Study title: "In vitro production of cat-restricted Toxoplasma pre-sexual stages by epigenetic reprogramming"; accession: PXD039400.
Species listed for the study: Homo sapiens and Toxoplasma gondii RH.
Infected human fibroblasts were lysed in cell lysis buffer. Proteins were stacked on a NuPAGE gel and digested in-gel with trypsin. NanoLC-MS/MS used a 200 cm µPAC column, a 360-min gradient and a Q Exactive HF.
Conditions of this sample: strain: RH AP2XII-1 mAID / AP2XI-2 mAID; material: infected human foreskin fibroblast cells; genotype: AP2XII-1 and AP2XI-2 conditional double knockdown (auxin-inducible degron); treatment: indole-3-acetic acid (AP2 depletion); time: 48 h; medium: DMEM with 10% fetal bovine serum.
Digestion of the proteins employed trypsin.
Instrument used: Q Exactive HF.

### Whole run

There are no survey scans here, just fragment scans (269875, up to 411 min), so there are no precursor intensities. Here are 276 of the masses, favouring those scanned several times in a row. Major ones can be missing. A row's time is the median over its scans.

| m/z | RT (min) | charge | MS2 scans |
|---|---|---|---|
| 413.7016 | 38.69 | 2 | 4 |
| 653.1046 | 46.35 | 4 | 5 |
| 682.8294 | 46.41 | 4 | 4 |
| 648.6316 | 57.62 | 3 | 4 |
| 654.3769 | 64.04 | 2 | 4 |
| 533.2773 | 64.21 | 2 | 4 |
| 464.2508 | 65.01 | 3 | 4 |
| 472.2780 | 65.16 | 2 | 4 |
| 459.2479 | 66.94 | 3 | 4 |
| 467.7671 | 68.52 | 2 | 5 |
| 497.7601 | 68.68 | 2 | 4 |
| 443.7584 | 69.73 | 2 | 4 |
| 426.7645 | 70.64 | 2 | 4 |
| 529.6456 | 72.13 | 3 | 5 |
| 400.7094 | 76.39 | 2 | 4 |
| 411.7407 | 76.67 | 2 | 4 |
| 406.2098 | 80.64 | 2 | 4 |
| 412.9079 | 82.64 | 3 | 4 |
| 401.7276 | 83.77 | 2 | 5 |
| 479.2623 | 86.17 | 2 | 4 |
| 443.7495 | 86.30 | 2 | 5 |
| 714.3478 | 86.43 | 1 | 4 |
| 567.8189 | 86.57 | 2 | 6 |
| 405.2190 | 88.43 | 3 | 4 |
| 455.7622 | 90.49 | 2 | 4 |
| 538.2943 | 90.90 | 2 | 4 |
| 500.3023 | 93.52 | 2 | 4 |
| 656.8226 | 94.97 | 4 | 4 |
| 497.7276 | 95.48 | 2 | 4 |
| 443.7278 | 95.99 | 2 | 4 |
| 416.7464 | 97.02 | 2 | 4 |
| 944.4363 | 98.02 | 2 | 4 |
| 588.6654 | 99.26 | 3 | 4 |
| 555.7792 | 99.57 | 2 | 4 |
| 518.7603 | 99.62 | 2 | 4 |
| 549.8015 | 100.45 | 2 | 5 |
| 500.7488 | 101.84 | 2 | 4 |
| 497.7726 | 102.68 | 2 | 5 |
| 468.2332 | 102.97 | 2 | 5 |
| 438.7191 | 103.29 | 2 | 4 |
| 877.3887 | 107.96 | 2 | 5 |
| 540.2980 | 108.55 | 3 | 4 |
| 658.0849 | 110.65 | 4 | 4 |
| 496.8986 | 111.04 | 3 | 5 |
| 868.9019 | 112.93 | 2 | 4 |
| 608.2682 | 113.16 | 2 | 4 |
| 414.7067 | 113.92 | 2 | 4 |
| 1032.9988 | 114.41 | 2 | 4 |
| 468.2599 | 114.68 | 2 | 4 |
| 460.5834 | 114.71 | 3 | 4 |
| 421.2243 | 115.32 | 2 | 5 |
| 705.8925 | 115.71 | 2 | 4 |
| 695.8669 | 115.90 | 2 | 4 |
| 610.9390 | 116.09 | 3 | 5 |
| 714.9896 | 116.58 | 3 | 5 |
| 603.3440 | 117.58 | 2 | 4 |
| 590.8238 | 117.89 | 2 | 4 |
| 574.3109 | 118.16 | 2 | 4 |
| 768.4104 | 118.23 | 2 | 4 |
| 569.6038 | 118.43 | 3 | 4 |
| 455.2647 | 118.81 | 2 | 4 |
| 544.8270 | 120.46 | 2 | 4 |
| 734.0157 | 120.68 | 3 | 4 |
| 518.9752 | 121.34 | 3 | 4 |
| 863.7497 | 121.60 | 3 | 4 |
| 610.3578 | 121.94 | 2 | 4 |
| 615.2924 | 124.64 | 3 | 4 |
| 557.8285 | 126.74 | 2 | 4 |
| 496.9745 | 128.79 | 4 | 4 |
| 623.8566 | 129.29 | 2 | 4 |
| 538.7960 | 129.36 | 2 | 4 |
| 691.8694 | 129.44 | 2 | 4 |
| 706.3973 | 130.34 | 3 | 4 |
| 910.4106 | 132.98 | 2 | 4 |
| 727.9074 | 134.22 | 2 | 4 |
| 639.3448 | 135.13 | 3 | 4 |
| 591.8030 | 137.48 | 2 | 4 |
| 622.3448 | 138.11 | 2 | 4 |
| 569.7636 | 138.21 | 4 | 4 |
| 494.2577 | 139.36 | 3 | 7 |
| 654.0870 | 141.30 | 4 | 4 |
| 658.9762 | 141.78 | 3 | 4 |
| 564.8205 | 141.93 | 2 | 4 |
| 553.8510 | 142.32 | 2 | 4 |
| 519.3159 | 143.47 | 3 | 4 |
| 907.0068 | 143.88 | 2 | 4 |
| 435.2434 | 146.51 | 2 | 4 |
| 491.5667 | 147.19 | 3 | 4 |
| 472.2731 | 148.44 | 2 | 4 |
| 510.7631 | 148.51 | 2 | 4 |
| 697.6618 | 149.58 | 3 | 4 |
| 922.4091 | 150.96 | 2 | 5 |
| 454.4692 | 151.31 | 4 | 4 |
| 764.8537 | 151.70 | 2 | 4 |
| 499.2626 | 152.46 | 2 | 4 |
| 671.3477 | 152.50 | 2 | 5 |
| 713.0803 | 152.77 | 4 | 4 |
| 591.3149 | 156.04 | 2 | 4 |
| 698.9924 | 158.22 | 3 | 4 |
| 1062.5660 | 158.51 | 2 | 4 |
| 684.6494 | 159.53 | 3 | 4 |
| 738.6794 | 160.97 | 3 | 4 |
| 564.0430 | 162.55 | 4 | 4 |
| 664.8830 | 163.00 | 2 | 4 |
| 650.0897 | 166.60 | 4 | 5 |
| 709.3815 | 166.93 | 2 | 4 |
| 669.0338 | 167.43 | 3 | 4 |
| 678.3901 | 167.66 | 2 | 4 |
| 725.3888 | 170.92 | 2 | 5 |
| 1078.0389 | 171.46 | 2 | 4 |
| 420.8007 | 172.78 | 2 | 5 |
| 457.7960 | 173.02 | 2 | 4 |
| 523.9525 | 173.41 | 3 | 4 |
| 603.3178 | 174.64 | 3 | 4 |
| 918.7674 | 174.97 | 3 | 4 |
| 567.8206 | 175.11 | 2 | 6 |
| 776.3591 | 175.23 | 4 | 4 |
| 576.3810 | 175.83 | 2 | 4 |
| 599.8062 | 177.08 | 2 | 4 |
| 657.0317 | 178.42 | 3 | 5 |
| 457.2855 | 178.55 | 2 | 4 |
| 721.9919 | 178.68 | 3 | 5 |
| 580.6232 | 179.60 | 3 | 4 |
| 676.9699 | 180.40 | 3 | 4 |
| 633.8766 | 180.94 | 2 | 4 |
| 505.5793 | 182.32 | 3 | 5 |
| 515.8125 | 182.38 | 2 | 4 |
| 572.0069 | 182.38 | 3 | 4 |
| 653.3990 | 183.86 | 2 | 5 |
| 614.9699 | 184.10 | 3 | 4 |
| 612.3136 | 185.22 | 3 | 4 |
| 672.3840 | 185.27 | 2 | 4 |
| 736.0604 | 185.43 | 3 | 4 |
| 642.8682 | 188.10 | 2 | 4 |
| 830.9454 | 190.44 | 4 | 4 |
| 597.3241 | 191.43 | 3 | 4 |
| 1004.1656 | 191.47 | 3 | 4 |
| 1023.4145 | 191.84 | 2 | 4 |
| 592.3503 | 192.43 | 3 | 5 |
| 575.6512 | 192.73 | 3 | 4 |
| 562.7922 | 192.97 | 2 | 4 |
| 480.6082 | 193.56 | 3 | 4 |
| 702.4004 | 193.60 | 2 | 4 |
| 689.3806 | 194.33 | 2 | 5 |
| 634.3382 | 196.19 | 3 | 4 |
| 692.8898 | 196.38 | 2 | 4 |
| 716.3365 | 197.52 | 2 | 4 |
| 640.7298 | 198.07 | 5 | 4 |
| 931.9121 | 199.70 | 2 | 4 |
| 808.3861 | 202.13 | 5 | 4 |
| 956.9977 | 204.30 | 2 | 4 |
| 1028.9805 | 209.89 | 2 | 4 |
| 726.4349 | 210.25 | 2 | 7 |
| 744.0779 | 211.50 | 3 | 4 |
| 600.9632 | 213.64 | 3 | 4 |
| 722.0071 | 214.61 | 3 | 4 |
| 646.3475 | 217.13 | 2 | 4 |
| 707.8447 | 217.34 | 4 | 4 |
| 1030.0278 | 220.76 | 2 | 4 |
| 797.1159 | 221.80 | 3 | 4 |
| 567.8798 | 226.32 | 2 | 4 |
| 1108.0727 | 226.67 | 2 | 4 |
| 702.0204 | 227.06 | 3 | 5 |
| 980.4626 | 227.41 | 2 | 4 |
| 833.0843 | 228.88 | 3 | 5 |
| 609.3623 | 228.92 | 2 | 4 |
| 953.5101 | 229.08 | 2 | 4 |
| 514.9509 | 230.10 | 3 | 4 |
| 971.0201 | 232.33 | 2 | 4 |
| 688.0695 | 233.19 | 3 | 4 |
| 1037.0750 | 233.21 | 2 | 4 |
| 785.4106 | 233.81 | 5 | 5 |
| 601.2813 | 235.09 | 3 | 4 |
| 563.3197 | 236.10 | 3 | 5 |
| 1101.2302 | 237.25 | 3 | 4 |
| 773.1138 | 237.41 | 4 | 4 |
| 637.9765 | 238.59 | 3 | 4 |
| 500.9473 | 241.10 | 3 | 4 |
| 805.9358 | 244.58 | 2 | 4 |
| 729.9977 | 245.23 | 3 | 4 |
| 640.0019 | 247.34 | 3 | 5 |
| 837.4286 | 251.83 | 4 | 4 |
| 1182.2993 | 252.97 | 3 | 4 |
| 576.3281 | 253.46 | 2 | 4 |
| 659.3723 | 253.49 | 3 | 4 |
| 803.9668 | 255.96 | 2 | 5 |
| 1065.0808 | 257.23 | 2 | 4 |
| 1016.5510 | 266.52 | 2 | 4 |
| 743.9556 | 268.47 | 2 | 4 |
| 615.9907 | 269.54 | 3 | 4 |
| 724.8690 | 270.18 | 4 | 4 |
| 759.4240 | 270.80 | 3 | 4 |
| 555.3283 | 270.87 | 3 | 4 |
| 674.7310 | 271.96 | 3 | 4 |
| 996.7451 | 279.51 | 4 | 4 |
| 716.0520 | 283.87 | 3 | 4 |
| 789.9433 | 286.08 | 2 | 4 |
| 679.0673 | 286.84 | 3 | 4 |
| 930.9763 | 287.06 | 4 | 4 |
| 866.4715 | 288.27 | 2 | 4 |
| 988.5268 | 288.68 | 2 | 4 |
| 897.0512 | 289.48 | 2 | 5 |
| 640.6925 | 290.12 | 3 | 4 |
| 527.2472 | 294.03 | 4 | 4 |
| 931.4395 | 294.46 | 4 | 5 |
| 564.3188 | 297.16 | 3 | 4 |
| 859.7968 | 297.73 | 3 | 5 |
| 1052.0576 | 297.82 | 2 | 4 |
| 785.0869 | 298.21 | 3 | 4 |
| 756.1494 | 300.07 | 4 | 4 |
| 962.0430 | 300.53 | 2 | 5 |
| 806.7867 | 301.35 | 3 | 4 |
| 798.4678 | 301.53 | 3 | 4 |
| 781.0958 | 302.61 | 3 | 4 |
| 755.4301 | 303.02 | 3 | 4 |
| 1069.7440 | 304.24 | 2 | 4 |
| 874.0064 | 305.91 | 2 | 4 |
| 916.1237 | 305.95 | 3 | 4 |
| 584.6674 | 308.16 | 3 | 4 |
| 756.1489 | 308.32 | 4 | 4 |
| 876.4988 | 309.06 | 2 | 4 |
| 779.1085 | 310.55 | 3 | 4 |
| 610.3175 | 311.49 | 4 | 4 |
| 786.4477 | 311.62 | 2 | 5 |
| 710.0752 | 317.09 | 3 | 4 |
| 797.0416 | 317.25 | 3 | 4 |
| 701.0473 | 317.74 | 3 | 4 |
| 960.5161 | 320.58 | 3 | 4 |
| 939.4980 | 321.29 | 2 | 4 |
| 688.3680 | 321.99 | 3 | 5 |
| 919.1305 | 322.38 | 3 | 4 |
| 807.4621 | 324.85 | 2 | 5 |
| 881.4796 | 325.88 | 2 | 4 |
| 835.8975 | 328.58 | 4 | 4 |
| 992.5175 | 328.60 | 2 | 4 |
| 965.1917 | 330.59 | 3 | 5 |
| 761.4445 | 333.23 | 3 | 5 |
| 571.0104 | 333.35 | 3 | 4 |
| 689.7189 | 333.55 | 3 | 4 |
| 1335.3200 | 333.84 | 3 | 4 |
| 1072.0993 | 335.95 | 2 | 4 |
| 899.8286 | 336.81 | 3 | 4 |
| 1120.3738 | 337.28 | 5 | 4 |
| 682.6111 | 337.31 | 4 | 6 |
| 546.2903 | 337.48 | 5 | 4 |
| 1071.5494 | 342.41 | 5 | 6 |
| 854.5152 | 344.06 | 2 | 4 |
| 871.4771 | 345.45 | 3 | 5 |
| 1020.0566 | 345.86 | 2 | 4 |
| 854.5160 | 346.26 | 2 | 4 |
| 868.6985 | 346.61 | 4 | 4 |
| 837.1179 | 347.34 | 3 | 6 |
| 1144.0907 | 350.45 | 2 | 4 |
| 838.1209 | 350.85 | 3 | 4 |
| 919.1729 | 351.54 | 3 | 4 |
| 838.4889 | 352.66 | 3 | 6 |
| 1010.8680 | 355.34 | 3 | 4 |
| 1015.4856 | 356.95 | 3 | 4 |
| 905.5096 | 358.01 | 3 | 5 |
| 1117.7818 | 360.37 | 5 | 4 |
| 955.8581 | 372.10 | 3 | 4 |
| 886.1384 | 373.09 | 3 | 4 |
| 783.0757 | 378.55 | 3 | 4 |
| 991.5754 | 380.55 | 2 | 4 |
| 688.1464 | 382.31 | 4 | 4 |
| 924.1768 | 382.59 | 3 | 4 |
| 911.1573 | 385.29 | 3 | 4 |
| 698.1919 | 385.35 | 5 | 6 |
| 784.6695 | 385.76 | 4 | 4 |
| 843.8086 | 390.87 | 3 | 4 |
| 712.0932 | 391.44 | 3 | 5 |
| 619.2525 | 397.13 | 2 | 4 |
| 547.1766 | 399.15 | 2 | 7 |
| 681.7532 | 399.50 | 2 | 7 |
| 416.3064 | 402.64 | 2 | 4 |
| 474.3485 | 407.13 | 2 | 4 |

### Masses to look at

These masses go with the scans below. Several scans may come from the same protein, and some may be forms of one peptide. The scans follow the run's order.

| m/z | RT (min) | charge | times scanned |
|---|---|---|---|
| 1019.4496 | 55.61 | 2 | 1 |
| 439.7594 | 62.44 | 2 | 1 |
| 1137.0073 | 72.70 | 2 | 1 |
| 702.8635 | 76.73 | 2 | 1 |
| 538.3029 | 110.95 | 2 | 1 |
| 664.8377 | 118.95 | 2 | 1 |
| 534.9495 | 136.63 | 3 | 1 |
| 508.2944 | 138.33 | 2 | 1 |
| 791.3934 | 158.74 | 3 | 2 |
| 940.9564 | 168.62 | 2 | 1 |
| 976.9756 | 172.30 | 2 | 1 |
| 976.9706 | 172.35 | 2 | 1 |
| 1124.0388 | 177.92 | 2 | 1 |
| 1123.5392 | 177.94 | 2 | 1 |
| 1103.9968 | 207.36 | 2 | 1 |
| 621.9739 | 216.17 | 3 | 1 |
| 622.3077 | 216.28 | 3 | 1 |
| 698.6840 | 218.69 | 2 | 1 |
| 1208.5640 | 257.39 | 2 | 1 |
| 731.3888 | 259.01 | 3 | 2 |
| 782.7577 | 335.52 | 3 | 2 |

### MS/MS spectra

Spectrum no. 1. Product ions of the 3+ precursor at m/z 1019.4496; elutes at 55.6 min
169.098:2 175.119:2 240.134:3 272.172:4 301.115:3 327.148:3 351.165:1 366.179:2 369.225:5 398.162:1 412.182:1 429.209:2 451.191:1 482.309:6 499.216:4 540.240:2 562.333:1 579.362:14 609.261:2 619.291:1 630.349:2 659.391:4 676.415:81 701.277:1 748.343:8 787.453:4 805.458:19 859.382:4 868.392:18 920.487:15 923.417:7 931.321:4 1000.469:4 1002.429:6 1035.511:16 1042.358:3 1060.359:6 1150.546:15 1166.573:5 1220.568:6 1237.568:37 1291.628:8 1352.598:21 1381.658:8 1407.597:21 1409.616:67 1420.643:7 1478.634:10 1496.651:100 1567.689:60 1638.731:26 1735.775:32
Likeliest peptide: no peptide assigned
Seems to contain ions of: GDQPAASGDSDDDEPPPLPR (2+, m/z 1018.45): y1+ 175.12, y2+ 272.17, b3+ 301.12, y4+ 482.31, b6+ 540.24, y5+ 579.36, y6+ 676.42, y7+ 805.46, y8+ 920.49, y9+ 1035.51, y11+ 1237.57, y12+ 1352.60, y13+ 1409.62, y14+ 1496.65, y15+ 1567.69, y16+ 1638.73, y17+ 1735.78

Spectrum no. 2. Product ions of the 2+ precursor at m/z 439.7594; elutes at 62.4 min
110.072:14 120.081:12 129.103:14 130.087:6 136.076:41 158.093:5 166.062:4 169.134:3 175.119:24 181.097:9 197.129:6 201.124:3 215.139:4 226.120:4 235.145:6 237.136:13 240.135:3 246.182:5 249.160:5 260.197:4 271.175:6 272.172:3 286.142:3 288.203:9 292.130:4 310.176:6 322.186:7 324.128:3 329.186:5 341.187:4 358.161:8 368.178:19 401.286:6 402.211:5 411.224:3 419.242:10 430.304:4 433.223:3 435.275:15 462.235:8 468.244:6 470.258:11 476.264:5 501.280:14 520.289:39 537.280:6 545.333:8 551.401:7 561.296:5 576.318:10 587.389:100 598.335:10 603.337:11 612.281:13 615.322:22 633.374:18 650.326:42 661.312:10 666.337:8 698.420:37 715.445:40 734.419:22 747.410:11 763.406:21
Likeliest peptide: YQSVLLR
Conf.: very strong
Source protein: ABC transporter transmembrane region domain-containing protein (TGRH88_031790, A0A7J6K7R9, Toxoplasma gondii)
Ion assignments:
136.08 Imm-Y
158.09 y1-NH3+
175.12 y1+
271.18 y2-NH3+
288.20 y2+
292.13 b2+
401.29 y3+
587.39 y5+
698.42 y6-NH3+
715.45 y6+

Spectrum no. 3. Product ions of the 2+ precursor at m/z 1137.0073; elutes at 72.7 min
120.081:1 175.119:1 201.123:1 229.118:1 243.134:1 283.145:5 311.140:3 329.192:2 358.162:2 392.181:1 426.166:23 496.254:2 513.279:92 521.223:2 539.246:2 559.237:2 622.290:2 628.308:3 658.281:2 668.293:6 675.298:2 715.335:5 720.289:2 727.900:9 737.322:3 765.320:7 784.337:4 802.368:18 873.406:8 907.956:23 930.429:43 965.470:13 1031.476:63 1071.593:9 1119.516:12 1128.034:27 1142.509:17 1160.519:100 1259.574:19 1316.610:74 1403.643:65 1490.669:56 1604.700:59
Likeliest peptide: FYDLENSSGVETGASSDPSGPR picked at isotope +1
Conf.: very strong
Source protein: ABC transporter transmembrane region domain-containing protein (TGRH88_031790, A0A7J6K7R9, Toxoplasma gondii)
Ion assignments:
120.08 Imm-F
175.12 y1+
201.12 int(DL-CO)
229.12 int(DL)
243.13 int(LE)
283.15 a2+
311.14 b2+
329.19 y3+
358.16 int(DLE)
392.18 int(YDL)
426.17 b3+
496.25 y5-NH3+
513.28 y5+
521.22 int(YDLE)
539.25 b4+
628.31 y6+
668.29 b5+
715.34 y7+
737.32 y16-NH3++
802.37 y8+
873.41 y9+
930.43 y10+
1031.48 y11+
1142.51 y12-H2O+
1160.52 y12+
1316.61 y14+
1403.64 y15+
1490.67 y16+

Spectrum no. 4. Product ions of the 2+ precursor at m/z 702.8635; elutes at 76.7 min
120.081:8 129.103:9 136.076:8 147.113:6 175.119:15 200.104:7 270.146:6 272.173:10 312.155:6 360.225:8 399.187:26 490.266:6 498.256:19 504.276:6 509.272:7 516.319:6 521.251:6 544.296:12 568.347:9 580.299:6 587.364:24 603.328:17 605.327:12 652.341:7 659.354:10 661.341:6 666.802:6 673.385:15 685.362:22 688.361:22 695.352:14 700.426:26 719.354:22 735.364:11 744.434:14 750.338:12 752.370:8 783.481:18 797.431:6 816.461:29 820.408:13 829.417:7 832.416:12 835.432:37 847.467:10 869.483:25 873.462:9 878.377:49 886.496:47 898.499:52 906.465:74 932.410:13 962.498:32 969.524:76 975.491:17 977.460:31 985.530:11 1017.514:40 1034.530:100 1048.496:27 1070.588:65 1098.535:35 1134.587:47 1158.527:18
Likeliest peptide: GAAATADM[+15.9949]LAVIER
Conf.: strong
Source protein: ABC transporter transmembrane region domain-containing protein (TGRH88_031790, A0A7J6K7R9, Toxoplasma gondii)
Ion assignments:
175.12 y1+
200.10 b3+
516.32 y4+
700.43 y6+
847.47 y7+
898.50 y8-CH4SO+
962.50 y8+
1070.59 y10-CH4SO+
1134.59 y10+

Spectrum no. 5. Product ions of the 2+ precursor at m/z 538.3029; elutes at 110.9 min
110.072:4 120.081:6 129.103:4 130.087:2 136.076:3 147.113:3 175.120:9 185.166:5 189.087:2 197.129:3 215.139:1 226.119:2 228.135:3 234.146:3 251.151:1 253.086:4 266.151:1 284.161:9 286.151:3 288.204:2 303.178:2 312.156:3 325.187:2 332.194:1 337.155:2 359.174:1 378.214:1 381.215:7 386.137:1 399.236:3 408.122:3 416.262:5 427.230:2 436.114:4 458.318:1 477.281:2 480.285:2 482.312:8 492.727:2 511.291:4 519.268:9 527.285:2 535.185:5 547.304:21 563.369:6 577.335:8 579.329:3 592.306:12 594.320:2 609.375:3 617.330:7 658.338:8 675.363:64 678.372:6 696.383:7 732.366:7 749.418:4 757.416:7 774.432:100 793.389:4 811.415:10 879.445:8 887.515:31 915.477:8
Likeliest peptide: STIVQMLQR
Conf.: very strong
Source protein: ABC transporter transmembrane region domain-containing protein (TGRH88_031790, A0A7J6K7R9, Toxoplasma gondii)
Ion assignments:
175.12 y1+
189.09 b2+
197.13 int(TI-H2O)
215.14 int(TI)
228.14 int(VQ)
284.16 b3-H2O+
286.15 y2-NH3+
303.18 y2+
359.17 int(VQM)
399.24 y3-NH3+
416.26 y3+
511.29 b5-H2O+
547.30 y4+
658.34 y5-NH3+
675.36 y5+
774.43 y6+
887.52 y7+

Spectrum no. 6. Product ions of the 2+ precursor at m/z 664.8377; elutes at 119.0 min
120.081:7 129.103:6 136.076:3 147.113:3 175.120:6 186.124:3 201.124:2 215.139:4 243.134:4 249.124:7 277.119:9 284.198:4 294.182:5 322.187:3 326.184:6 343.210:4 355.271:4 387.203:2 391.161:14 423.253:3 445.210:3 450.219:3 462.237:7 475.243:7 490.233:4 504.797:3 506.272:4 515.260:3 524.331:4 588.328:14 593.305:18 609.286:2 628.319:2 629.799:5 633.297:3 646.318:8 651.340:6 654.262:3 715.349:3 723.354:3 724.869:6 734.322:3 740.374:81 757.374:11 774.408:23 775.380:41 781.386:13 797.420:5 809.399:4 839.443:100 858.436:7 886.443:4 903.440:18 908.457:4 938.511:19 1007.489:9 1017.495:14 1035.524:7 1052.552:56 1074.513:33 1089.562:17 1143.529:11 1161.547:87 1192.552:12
Likeliest peptide: FENVVFSYPAR
Conf.: very strong
Source protein: ABC transporter transmembrane region domain-containing protein (TGRH88_031790, A0A7J6K7R9, Toxoplasma gondii)
Ion assignments:
120.08 Imm-F
136.08 Imm-Y
175.12 y1+
249.12 a2+
277.12 b2+
326.18 y3-NH3+
343.21 y3+
391.16 b3+
462.24 a4+
490.23 b4+
506.27 y4+
593.31 y5+
723.35 y6-NH3+
740.37 y6+
839.44 y7+
938.51 y8+
1035.52 y9-NH3+
1052.55 y9+

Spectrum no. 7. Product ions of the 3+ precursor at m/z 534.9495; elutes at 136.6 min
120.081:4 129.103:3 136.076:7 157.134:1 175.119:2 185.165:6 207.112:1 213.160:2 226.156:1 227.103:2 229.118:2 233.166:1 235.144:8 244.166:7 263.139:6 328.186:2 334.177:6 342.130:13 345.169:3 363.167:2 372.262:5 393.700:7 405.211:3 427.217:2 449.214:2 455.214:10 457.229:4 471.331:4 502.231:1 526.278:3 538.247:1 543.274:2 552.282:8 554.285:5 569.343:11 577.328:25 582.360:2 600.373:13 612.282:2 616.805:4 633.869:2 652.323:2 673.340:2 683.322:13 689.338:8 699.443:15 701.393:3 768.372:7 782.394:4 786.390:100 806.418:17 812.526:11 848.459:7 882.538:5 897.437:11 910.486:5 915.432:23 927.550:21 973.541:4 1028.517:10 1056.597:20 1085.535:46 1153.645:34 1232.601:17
Likeliest peptide: IVSAFGLEPHFTER
Conf.: very strong
Source protein: ABC transporter transmembrane region domain-containing protein (TGRH88_031790, A0A7J6K7R9, Toxoplasma gondii)
Ion assignments:
120.08 Imm-F
175.12 y1+
185.17 a2+
213.16 b2+
227.10 int(EP)
345.17 y5++
363.17 int(SAFG)
393.70 y6++
405.21 y3+
449.21 y7-H2O++
526.28 b10++
543.27 y9++
552.28 y4+
612.28 int(PHFTE)
616.81 y10++
652.32 y11++
689.34 y5+
768.37 y6-H2O+
786.39 y6+
897.44 y7-H2O+
915.43 y7+
1028.52 y8+
1085.54 y9+
1232.60 y10+
Probably co-isolated: VYALPEDLVEVKPK (3+, m/z 533.97): y2+ 244.17, b2+ 263.14, b3+ 334.18, y3+ 372.26, y4+ 471.33, y5+ 600.37, y6+ 699.44, y7+ 812.53, y8+ 927.55, y9+ 1056.60, y10+ 1153.65

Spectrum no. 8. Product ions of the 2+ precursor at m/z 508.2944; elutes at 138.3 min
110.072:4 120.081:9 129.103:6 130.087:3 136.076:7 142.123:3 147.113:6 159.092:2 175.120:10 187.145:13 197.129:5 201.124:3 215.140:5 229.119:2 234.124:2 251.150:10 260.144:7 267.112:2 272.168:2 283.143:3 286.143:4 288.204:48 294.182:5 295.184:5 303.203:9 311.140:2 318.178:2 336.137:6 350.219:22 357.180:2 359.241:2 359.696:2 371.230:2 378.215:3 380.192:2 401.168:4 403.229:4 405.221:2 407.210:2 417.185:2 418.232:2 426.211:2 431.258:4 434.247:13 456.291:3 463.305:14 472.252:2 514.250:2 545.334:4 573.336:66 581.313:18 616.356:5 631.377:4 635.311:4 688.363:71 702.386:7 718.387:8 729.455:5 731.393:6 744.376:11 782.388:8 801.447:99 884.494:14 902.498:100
Likeliest peptide: ITLDGIDIR
Conf.: very strong
Source protein: ABC transporter transmembrane region domain-containing protein (TGRH88_031790, A0A7J6K7R9, Toxoplasma gondii)
Ion assignments:
175.12 y1+
187.15 a2+
197.13 b2-H2O+
201.12 int(LD-CO)
215.14 b2+
229.12 int(LD)
288.20 y2+
401.17 int(DGID)
403.23 y3+
573.34 y5+
688.36 y6+
801.45 y7+
884.49 y8-H2O+
902.50 y8+

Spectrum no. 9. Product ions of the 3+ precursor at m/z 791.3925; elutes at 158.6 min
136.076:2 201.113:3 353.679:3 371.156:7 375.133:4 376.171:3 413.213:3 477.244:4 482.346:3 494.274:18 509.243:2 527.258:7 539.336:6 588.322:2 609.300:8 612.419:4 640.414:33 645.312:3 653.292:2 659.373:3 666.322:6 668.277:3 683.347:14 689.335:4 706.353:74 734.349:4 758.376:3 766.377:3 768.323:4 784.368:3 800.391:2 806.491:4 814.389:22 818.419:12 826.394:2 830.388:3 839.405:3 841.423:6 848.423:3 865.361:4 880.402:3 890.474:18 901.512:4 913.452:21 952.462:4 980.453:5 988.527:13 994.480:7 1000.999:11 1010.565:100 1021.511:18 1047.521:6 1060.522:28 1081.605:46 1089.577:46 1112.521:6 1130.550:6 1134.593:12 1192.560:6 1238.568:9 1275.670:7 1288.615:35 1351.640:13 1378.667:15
Likeliest peptide: GSQVVEVGTHDELMAIPDGVYR
Conf.: strong
Source protein: ABC transporter transmembrane region domain-containing protein (TGRH88_031790, A0A7J6K7R9, Toxoplasma gondii)
Ion assignments:
136.08 Imm-Y
353.68 y6++
477.24 y4-NH3+
494.27 y4+
609.30 y5+
689.34 y6-NH3+
706.35 y6+
758.38 y13++
800.39 y14-NH3++
890.47 y8+
994.48 b10+
1001.00 y18++
1021.51 y9+
1134.59 y10+
1238.57 b12+
1351.64 b13+
1378.67 y12+

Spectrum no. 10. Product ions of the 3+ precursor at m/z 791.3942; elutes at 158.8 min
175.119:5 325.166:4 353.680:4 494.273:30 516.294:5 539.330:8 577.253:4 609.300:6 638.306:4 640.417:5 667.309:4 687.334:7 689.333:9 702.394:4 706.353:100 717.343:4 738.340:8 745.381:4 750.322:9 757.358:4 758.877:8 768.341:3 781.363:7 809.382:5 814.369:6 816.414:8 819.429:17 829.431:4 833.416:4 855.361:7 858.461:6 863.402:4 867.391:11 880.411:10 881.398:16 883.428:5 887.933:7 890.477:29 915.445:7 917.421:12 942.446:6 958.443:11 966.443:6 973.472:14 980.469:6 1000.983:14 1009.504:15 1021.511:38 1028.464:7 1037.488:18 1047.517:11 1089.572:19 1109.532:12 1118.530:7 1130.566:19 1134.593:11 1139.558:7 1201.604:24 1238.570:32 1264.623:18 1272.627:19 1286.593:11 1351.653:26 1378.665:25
The same precursor as scan 9 and at about the same time. Recurring here: scan 9's y5+, y6+, y6++, y8+, y9+, y10+, y12+ and y18++.
Likeliest peptide: GSQVVEVGTHDELMAIPDGVYR
Conf.: very strong
Source protein: ABC transporter transmembrane region domain-containing protein (TGRH88_031790, A0A7J6K7R9, Toxoplasma gondii)
Ion assignments:
175.12 y1+
353.68 y6++
494.27 y4+
609.30 y5+
689.33 y6-NH3+
706.35 y6+
819.43 y7+
890.48 y8+
942.45 y17-H2O++
1000.98 y18++
1021.51 y9+
1109.53 b11+
1134.59 y10+
1238.57 b12+
1351.65 b13+
1378.67 y12+

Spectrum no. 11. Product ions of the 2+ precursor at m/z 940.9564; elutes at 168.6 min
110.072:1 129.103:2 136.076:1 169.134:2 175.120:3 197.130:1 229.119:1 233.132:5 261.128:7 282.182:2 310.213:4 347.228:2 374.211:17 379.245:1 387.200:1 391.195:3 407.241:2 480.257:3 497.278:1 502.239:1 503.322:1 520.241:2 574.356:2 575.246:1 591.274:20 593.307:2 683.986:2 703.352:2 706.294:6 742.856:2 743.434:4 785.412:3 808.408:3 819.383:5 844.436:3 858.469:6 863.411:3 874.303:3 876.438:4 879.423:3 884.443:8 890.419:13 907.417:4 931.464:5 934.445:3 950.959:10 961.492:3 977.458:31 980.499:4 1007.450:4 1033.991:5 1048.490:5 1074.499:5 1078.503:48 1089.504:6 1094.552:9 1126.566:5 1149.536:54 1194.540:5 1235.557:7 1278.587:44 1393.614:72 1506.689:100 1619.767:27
Likeliest peptide: M[+15.9949]LILDEATSALDAESER picked at isotope +1
Conf.: very strong
Source protein: ABC transporter transmembrane region domain-containing protein (TGRH88_031790, A0A7J6K7R9, Toxoplasma gondii)
Ion assignments:
175.12 y1+
197.13 b2-CH4SO+
229.12 int(LD)
233.13 a2+
261.13 b2+
310.21 b3-CH4SO+
374.21 b3+
391.20 y3+
520.24 y4+
591.27 y5+
706.29 y6+
819.38 y7+
890.42 y8+
931.46 precursor-H2O++
977.46 y9+
1078.50 y10+
1149.54 y11+
1278.59 y12+
1393.61 y13+
1506.69 y14+
1619.77 y15+

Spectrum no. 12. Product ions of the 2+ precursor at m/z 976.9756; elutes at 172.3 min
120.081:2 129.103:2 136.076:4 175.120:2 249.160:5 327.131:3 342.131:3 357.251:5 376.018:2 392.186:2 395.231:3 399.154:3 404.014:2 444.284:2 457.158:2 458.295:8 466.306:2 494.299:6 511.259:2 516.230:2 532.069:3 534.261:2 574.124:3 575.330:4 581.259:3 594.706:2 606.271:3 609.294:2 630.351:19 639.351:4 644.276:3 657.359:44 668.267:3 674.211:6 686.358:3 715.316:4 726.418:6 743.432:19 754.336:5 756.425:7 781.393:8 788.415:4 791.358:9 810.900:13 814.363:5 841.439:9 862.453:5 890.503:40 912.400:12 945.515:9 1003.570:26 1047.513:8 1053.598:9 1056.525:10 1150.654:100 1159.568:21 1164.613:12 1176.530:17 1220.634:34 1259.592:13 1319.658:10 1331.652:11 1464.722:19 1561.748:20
Likeliest peptide: LYDPDEGC[+57.0215]IFIGDTPIK
Conf.: very strong
Source protein: ABC transporter transmembrane region domain-containing protein (TGRH88_031790, A0A7J6K7R9, Toxoplasma gondii)
Ion assignments:
120.08 Imm-F
129.10 y1-H2O+
136.08 Imm-Y
249.16 a2+
342.13 int(PDE)
357.25 y3+
392.19 b3+
399.15 int(PDEG)
457.16 int(DPDE)
458.30 y4+
630.35 y6+
726.42 y7-NH3+
743.43 y7+
781.39 y14++
890.50 y8+
1003.57 y9+
1220.63 y11+
1331.65 y12-H2O+
1464.72 y13+
1561.75 y14+

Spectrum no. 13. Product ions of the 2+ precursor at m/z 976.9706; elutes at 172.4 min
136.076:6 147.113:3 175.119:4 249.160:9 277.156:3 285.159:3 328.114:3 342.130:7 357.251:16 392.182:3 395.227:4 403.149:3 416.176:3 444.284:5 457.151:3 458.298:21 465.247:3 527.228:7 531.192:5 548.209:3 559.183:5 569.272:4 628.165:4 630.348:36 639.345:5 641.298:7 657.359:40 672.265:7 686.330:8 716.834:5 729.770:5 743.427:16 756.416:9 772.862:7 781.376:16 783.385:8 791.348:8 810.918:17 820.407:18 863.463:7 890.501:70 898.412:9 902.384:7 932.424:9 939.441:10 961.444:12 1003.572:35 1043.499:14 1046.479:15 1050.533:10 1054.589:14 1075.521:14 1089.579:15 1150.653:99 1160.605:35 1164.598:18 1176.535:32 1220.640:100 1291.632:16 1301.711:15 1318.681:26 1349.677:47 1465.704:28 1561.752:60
Same precursor as scan 12 and at about the same time. Shared peaks include scan 12's y4+, y6+, y7+, y8+, y9+, y11+, y14+ and y14++.
Likeliest peptide: LYDPDEGC[+57.0215]IFIGDTPIK
Conf.: very strong
Source protein: ABC transporter transmembrane region domain-containing protein (TGRH88_031790, A0A7J6K7R9, Toxoplasma gondii)
Ion assignments:
136.08 Imm-Y
147.11 y1+
249.16 a2+
277.16 b2+
328.11 int(DPD)
342.13 int(PDE)
357.25 y3+
392.18 b3+
458.30 y4+
559.18 int(PDEGC[+57.0215])
630.35 y6+
672.27 int(PDEGC[+57.0215]I)
743.43 y7+
772.86 y14-NH3++
781.38 y14++
890.50 y8+
1003.57 y9+
1220.64 y11+
1349.68 y12+
1561.75 y14+

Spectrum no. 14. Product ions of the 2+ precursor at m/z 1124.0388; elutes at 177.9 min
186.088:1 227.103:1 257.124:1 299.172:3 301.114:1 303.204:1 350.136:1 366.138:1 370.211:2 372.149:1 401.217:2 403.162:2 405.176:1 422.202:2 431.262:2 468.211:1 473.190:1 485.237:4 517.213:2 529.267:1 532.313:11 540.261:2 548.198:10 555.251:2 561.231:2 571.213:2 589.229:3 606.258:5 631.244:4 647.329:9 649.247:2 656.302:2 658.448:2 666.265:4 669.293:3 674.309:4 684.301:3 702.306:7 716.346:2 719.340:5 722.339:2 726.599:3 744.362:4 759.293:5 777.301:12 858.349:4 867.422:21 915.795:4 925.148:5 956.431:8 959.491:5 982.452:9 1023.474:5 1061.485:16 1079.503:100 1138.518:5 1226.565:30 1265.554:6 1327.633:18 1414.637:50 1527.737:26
Likeliest peptide: LANADSFISTFPDGYDTQVGK picked at isotope +1
Conf.: very strong
Source protein: ABC transporter transmembrane region domain-containing protein (TGRH88_031790, A0A7J6K7R9, Toxoplasma gondii)
Ion assignments:
186.09 int(AN)
257.12 int(ANA)
299.17 b3+
301.11 int(NAD)
303.20 y3+
350.14 int(DSF)
370.21 b4+
372.15 int(ANAD)
431.26 y4+
468.21 b5-NH3+
485.24 b5+
532.31 y5+
540.26 y10++
548.20 int(PDGYD)
555.25 b6-NH3+
647.33 y6+
649.25 int(PDGYDT)
702.31 b7-NH3+
719.34 b7+
867.42 y8+
982.45 y9+
1061.49 y10-H2O+
1079.50 y10+
1226.57 y11+
1327.63 y12+
1414.64 y13+
1527.74 y14+

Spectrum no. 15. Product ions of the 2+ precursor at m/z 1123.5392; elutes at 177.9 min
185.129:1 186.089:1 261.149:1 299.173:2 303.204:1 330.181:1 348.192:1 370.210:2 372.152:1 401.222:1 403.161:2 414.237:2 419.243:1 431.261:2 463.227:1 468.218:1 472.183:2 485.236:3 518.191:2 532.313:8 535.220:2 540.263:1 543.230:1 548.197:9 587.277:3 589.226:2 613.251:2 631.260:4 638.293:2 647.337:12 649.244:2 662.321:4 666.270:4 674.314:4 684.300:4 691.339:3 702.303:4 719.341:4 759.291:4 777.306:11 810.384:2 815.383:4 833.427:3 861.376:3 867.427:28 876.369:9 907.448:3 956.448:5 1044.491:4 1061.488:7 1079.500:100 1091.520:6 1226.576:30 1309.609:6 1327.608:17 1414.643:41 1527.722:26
Likeliest peptide: LANADSFISTFPDGYDTQVGK
Conf.: very strong
Source protein: ABC transporter transmembrane region domain-containing protein (TGRH88_031790, A0A7J6K7R9, Toxoplasma gondii)
Ion assignments:
185.13 b2+
186.09 int(AN)
299.17 b3+
303.20 y3+
330.18 int(SFI-H2O)
348.19 int(SFI)
370.21 b4+
372.15 int(ANAD)
414.24 y4-NH3+
431.26 y4+
468.22 b5-NH3+
485.24 b5+
532.31 y5+
540.26 y10++
548.20 int(PDGYD)
647.34 y6+
649.24 int(PDGYDT)
691.34 a7+
702.30 b7-NH3+
719.34 b7+
810.38 y7+
815.38 b8-NH3+
867.43 y8+
1061.49 y10-H2O+
1079.50 y10+
1226.58 y11+
1309.61 y12-H2O+
1327.61 y12+
1414.64 y13+
1527.72 y14+

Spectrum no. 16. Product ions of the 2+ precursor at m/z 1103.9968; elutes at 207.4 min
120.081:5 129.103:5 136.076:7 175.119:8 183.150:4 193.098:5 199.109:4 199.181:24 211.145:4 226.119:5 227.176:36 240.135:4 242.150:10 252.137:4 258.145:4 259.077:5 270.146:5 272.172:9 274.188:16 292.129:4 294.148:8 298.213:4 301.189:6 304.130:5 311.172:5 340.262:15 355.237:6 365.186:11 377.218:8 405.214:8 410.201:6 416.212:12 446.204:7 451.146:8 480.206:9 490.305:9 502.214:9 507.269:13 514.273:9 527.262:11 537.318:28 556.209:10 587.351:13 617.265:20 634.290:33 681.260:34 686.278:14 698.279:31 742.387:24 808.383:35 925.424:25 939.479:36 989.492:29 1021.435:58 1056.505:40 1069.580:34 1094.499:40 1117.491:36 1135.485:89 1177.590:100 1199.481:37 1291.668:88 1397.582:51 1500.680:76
Likeliest peptide: LLLAGYDDFNC[+57.0215]NIW[+31.9898]DAM[+15.9949]K
Conf.: weak
Source protein: Guanine nucleotide-binding protein G(I)/G(S)/G(T) subunit beta-2 (GNB2, P62879, Homo sapiens), if the peptide is right
Ion assignments:
120.08 Imm-F
129.10 y1-H2O+
136.08 Imm-Y
199.18 a2+
227.18 b2+
294.15 y2+
301.19 y3-CH4SO+
340.26 b3+
365.19 y3+
416.21 y4-CH4SO+
480.21 y4+
681.26 y5-NH3+
698.28 y5+
925.42 y7+
1021.44 y8-CH4SO+
1135.49 y9-CH4SO+
1199.48 y9+
1397.58 y11-CH4SO+

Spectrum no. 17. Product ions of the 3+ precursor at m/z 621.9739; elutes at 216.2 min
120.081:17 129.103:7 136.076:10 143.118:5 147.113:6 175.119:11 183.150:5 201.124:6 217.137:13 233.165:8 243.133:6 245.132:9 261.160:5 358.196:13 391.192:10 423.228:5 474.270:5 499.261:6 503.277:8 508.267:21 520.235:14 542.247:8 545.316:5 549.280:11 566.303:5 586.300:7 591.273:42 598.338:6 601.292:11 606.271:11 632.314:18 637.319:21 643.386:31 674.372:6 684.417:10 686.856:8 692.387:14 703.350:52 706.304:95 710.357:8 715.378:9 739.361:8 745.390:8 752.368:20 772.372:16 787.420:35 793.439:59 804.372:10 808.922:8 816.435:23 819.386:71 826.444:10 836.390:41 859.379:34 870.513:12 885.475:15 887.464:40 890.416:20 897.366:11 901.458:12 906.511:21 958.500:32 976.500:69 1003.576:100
Likeliest peptide: MLILDEATSALDAESER
Conf.: very strong
Source protein: ABC transporter transmembrane region domain-containing protein (TGRH88_031790, A0A7J6K7R9, Toxoplasma gondii)
Ion assignments:
175.12 y1+
217.14 a2+
245.13 b2+
391.19 y3+
520.24 y4+
591.27 y5+
706.30 y6+
715.38 b6+
819.39 y7+
887.46 b8+
890.42 y8+

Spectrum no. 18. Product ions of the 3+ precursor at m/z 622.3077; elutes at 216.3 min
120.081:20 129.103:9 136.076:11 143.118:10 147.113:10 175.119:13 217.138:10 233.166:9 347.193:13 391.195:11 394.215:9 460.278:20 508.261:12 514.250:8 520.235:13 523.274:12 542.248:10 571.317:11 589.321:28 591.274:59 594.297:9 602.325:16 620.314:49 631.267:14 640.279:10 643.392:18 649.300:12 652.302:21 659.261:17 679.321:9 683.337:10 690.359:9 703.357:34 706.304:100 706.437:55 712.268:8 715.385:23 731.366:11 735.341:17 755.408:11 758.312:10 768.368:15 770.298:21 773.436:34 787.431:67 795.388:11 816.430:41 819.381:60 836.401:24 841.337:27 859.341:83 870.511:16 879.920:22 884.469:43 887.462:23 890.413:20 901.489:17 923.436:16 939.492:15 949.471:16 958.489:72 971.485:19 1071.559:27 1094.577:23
Likeliest peptide: MLILDEATSALDAESER picked at isotope +1
Conf.: very strong
Source protein: ABC transporter transmembrane region domain-containing protein (TGRH88_031790, A0A7J6K7R9, Toxoplasma gondii)
Ion assignments:
175.12 y1+
217.14 a2+
391.20 y3+
520.24 y4+
591.27 y5+
706.30 y6+
819.38 y7+
887.46 b8+
890.41 y8+

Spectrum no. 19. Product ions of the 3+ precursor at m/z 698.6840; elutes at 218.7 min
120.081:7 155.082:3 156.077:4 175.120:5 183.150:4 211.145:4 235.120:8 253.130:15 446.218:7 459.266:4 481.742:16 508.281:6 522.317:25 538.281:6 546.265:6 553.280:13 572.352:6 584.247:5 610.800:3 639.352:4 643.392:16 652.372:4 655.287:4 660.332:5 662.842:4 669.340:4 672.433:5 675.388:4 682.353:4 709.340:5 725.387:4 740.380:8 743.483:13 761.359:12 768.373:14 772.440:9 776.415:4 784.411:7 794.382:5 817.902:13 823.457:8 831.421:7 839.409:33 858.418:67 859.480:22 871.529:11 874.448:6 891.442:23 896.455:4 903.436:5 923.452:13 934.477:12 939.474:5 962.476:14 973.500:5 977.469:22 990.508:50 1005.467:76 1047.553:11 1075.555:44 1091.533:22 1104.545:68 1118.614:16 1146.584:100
Likeliest peptide: VEDRDTAAFVMSEALNGIR
Conf.: very strong
Source protein: ABC transporter transmembrane region domain-containing protein (TGRH88_031790, A0A7J6K7R9, Toxoplasma gondii)
Ion assignments:
120.08 Imm-F
175.12 y1+
459.27 y4+
572.35 y5+
643.39 y6+
740.38 y14++
772.44 y7+
859.48 y8+
977.47 a9+
990.51 y9+
1005.47 b9+
1104.55 b10+

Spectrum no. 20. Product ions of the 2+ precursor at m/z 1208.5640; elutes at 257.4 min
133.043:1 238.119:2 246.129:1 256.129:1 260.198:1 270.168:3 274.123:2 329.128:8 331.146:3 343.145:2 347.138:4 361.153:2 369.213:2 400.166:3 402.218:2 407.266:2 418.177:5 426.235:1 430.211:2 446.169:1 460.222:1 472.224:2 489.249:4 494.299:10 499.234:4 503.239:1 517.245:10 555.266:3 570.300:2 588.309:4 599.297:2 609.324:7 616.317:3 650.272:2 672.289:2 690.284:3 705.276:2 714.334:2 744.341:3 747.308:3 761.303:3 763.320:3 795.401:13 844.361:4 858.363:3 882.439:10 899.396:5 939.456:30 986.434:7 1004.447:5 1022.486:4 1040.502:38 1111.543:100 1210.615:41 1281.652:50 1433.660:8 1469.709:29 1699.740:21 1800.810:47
Likeliest peptide: VSC[+57.0215]LGVTDDGMAVATGSWDSFLK
Conf.: very strong
Source protein: Guanine nucleotide-binding protein G(I)/G(S)/G(T) subunit beta-2 (GNB2, P62879, Homo sapiens) (or a close relative)
Ion assignments:
133.04 Imm-C(cam)
246.13 int(C[+57.0215]L-CO)
260.20 y2+
274.12 int(C[+57.0215]L)
329.13 b3-H2O+
331.15 int(C[+57.0215]LG)
343.15 int(SC[+57.0215]L-H2O)
347.14 b3+
361.15 int(SC[+57.0215]L)
407.27 y3+
418.18 int(SC[+57.0215]LG)
430.21 int(C[+57.0215]LGV)
446.17 int(GSWD)
460.22 b4+
489.25 a5+
494.30 y4+
499.23 b5-H2O+
517.25 b5+
609.32 y5+
616.32 b6+
795.40 y6+
882.44 y7+
939.46 y8+
986.43 b10-H2O+
1004.45 b10+
1022.49 y9-H2O+
1040.50 y9+
1111.54 y10+
1210.62 y11+
1281.65 y12+
1469.71 y14+
1699.74 y16+
1800.81 y17+

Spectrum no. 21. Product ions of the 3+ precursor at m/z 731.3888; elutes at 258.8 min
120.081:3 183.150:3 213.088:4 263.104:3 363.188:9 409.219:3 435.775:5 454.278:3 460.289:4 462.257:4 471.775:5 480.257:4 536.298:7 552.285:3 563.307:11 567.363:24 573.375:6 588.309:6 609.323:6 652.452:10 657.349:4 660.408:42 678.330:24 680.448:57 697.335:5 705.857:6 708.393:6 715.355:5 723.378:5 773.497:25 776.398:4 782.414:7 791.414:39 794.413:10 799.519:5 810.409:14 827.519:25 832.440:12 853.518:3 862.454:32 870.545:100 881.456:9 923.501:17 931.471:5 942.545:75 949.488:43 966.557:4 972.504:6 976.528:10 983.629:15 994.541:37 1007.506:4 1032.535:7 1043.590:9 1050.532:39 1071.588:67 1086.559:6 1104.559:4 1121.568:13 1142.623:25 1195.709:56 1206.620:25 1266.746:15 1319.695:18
Likeliest peptide: RPSILIFDEATSALDTVSEK
Conf.: very strong
Source protein: ABC transporter transmembrane region domain-containing protein (TGRH88_031790, A0A7J6K7R9, Toxoplasma gondii)
Ion assignments:
120.08 Imm-F
263.10 int(FD)
363.19 y3+
454.28 b4+
462.26 y4+
471.78 b8++
536.30 b9++
552.29 y11-H2O++
563.31 y5+
567.36 b5+
652.45 a6+
657.35 b12-NH3++
678.33 y6+
680.45 b6+
791.41 y7+
799.52 a7+
827.52 b7+
862.45 y8+
931.47 y9-H2O+
942.55 b8+
949.49 y9+
1032.54 y10-H2O+
1043.59 a9+
1050.53 y10+
1071.59 b9+
1104.56 y11-NH3+
1121.57 y11+
1142.62 b10+
Probably co-isolated: LSSNLASHLAPDLPLSLATLR (3+, m/z 730.42): y4+ 460.29, y5+ 573.38, y6+ 660.41, b8+ 810.41, y8+ 870.55, b9+ 923.50, y9+ 983.63, b10+ 994.54, y11+ 1195.71, b12+ 1206.62, y12+ 1266.75, b13+ 1319.70

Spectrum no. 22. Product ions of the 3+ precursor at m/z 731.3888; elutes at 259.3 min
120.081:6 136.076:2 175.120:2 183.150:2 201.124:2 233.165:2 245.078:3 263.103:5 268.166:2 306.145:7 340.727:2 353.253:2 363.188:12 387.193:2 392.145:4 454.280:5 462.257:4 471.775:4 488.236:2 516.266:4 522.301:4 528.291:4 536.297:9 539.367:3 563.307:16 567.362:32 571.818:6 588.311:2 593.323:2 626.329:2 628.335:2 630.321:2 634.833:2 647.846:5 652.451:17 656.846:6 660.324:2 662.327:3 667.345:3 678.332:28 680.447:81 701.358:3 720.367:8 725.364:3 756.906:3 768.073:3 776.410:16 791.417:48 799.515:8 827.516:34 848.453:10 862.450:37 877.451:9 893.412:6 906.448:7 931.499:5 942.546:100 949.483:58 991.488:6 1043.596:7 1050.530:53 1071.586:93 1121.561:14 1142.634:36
The same precursor as scan 21. The peaks in common include scan 21's y3+, y4+, y5+, y6+, y7+, y8+, y9+ and y10+.
Likeliest peptide: RPSILIFDEATSALDTVSEK
Conf.: very strong
Source protein: ABC transporter transmembrane region domain-containing protein (TGRH88_031790, A0A7J6K7R9, Toxoplasma gondii)
Ion assignments:
120.08 Imm-F
201.12 int(SI)
245.08 int(DE)
263.10 int(FD)
340.73 b6++
363.19 y3+
392.15 int(FDE)
454.28 b4+
462.26 y4+
471.78 b8++
536.30 b9++
539.37 a5+
563.31 y5+
567.36 b5+
571.82 b10++
652.45 a6+
656.85 b12-H2O++
660.32 y6-H2O+
678.33 y6+
680.45 b6+
791.42 y7+
827.52 b7+
862.45 y8+
942.55 b8+
949.48 y9+
1043.60 a9+
1050.53 y10+
1071.59 b9+
1142.63 b10+

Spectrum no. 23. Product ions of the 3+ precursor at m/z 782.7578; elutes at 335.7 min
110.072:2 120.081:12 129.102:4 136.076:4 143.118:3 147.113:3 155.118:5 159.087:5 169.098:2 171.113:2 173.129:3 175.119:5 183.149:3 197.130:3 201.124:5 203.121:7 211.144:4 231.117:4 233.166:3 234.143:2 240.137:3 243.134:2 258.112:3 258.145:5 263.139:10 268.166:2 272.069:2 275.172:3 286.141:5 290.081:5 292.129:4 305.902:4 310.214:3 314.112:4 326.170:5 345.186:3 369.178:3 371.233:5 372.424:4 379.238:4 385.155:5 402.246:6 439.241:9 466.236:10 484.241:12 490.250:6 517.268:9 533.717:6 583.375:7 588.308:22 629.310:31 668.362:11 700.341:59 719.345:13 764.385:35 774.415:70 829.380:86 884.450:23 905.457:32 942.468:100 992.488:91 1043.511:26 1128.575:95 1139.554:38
Likeliest peptide: SLIGLVGQEPVLFSMSVADNIR picked at isotope +1
Conf.: strong
Source protein: ABC transporter transmembrane region domain-containing protein (TGRH88_031790, A0A7J6K7R9, Toxoplasma gondii)
Ion assignments:
120.08 Imm-F
173.13 a2+
175.12 y1+
201.12 b2+
240.14 int(SVA-H2O)
258.15 int(SVA)
286.14 y5-NH3++
310.21 int(PVL)
326.17 int(EPV)
371.23 b4+
402.25 y3+
517.27 y4+
583.38 b6+
588.31 y5+
774.42 y7+
905.46 y8+
992.49 y9+
1139.55 y10+

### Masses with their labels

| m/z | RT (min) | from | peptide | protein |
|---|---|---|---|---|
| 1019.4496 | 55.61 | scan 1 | not assigned | - |
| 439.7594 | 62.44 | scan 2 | YQSVLLR | ABC transporter transmembrane region domain-containing protein (A0A7J6K7R9) |
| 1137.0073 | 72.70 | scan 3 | FYDLENSSGVETGASSDPSGPR picked at isotope +1 | ABC transporter transmembrane region domain-containing protein (A0A7J6K7R9) |
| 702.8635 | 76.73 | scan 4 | GAAATADM[+15.9949]LAVIER | ABC transporter transmembrane region domain-containing protein (A0A7J6K7R9) |
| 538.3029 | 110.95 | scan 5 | STIVQMLQR | ABC transporter transmembrane region domain-containing protein (A0A7J6K7R9) |
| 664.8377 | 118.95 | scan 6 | FENVVFSYPAR | ABC transporter transmembrane region domain-containing protein (A0A7J6K7R9) |
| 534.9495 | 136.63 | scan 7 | IVSAFGLEPHFTER | ABC transporter transmembrane region domain-containing protein (A0A7J6K7R9) |
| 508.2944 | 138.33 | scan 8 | ITLDGIDIR | ABC transporter transmembrane region domain-containing protein (A0A7J6K7R9) |
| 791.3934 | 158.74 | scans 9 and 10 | GSQVVEVGTHDELMAIPDGVYR | ABC transporter transmembrane region domain-containing protein (A0A7J6K7R9) |
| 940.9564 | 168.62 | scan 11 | M[+15.9949]LILDEATSALDAESER picked at isotope +1 | ABC transporter transmembrane region domain-containing protein (A0A7J6K7R9) |
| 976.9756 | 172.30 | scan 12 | LYDPDEGC[+57.0215]IFIGDTPIK | ABC transporter transmembrane region domain-containing protein (A0A7J6K7R9) |
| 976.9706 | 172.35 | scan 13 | LYDPDEGC[+57.0215]IFIGDTPIK | ABC transporter transmembrane region domain-containing protein (A0A7J6K7R9) |
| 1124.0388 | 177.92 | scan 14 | LANADSFISTFPDGYDTQVGK picked at isotope +1 | ABC transporter transmembrane region domain-containing protein (A0A7J6K7R9) |
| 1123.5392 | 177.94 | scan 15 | LANADSFISTFPDGYDTQVGK | ABC transporter transmembrane region domain-containing protein (A0A7J6K7R9) |
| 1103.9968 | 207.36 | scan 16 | LLLAGYDDFNC[+57.0215]NIW[+31.9898]DAM[+15.9949]K (only a guess) | GNB2, if the peptide is right |
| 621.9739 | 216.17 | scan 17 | MLILDEATSALDAESER | ABC transporter transmembrane region domain-containing protein (A0A7J6K7R9) |
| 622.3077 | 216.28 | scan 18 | MLILDEATSALDAESER picked at isotope +1 | ABC transporter transmembrane region domain-containing protein (A0A7J6K7R9) |
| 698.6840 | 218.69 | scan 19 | VEDRDTAAFVMSEALNGIR | ABC transporter transmembrane region domain-containing protein (A0A7J6K7R9) |
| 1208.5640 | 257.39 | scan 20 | VSC[+57.0215]LGVTDDGMAVATGSWDSFLK | GNB2 (or a close relative) |
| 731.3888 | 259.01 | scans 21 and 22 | RPSILIFDEATSALDTVSEK | ABC transporter transmembrane region domain-containing protein (A0A7J6K7R9) |
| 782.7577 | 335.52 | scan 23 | SLIGLVGQEPVLFSMSVADNIR picked at isotope +1 | ABC transporter transmembrane region domain-containing protein (A0A7J6K7R9) |

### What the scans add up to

- Scans 2, 3, 4, 5, 6, 7, 8, 9, 10, 11, 12, 13, 14, 15, 17, 18, 19, 21, 22 and 23: 14 peptides of ABC transporter transmembrane region domain-containing protein (TGRH88_031790, A0A7J6K7R9, Toxoplasma gondii). These scans cover residues 549-562, 585-595, 625-650, 740-759, 1117-1156, 1318-1339, 1355-1363, 1372-1393, 1410-1430, 1455-1471 and 1514-1535 of its 1545 residues.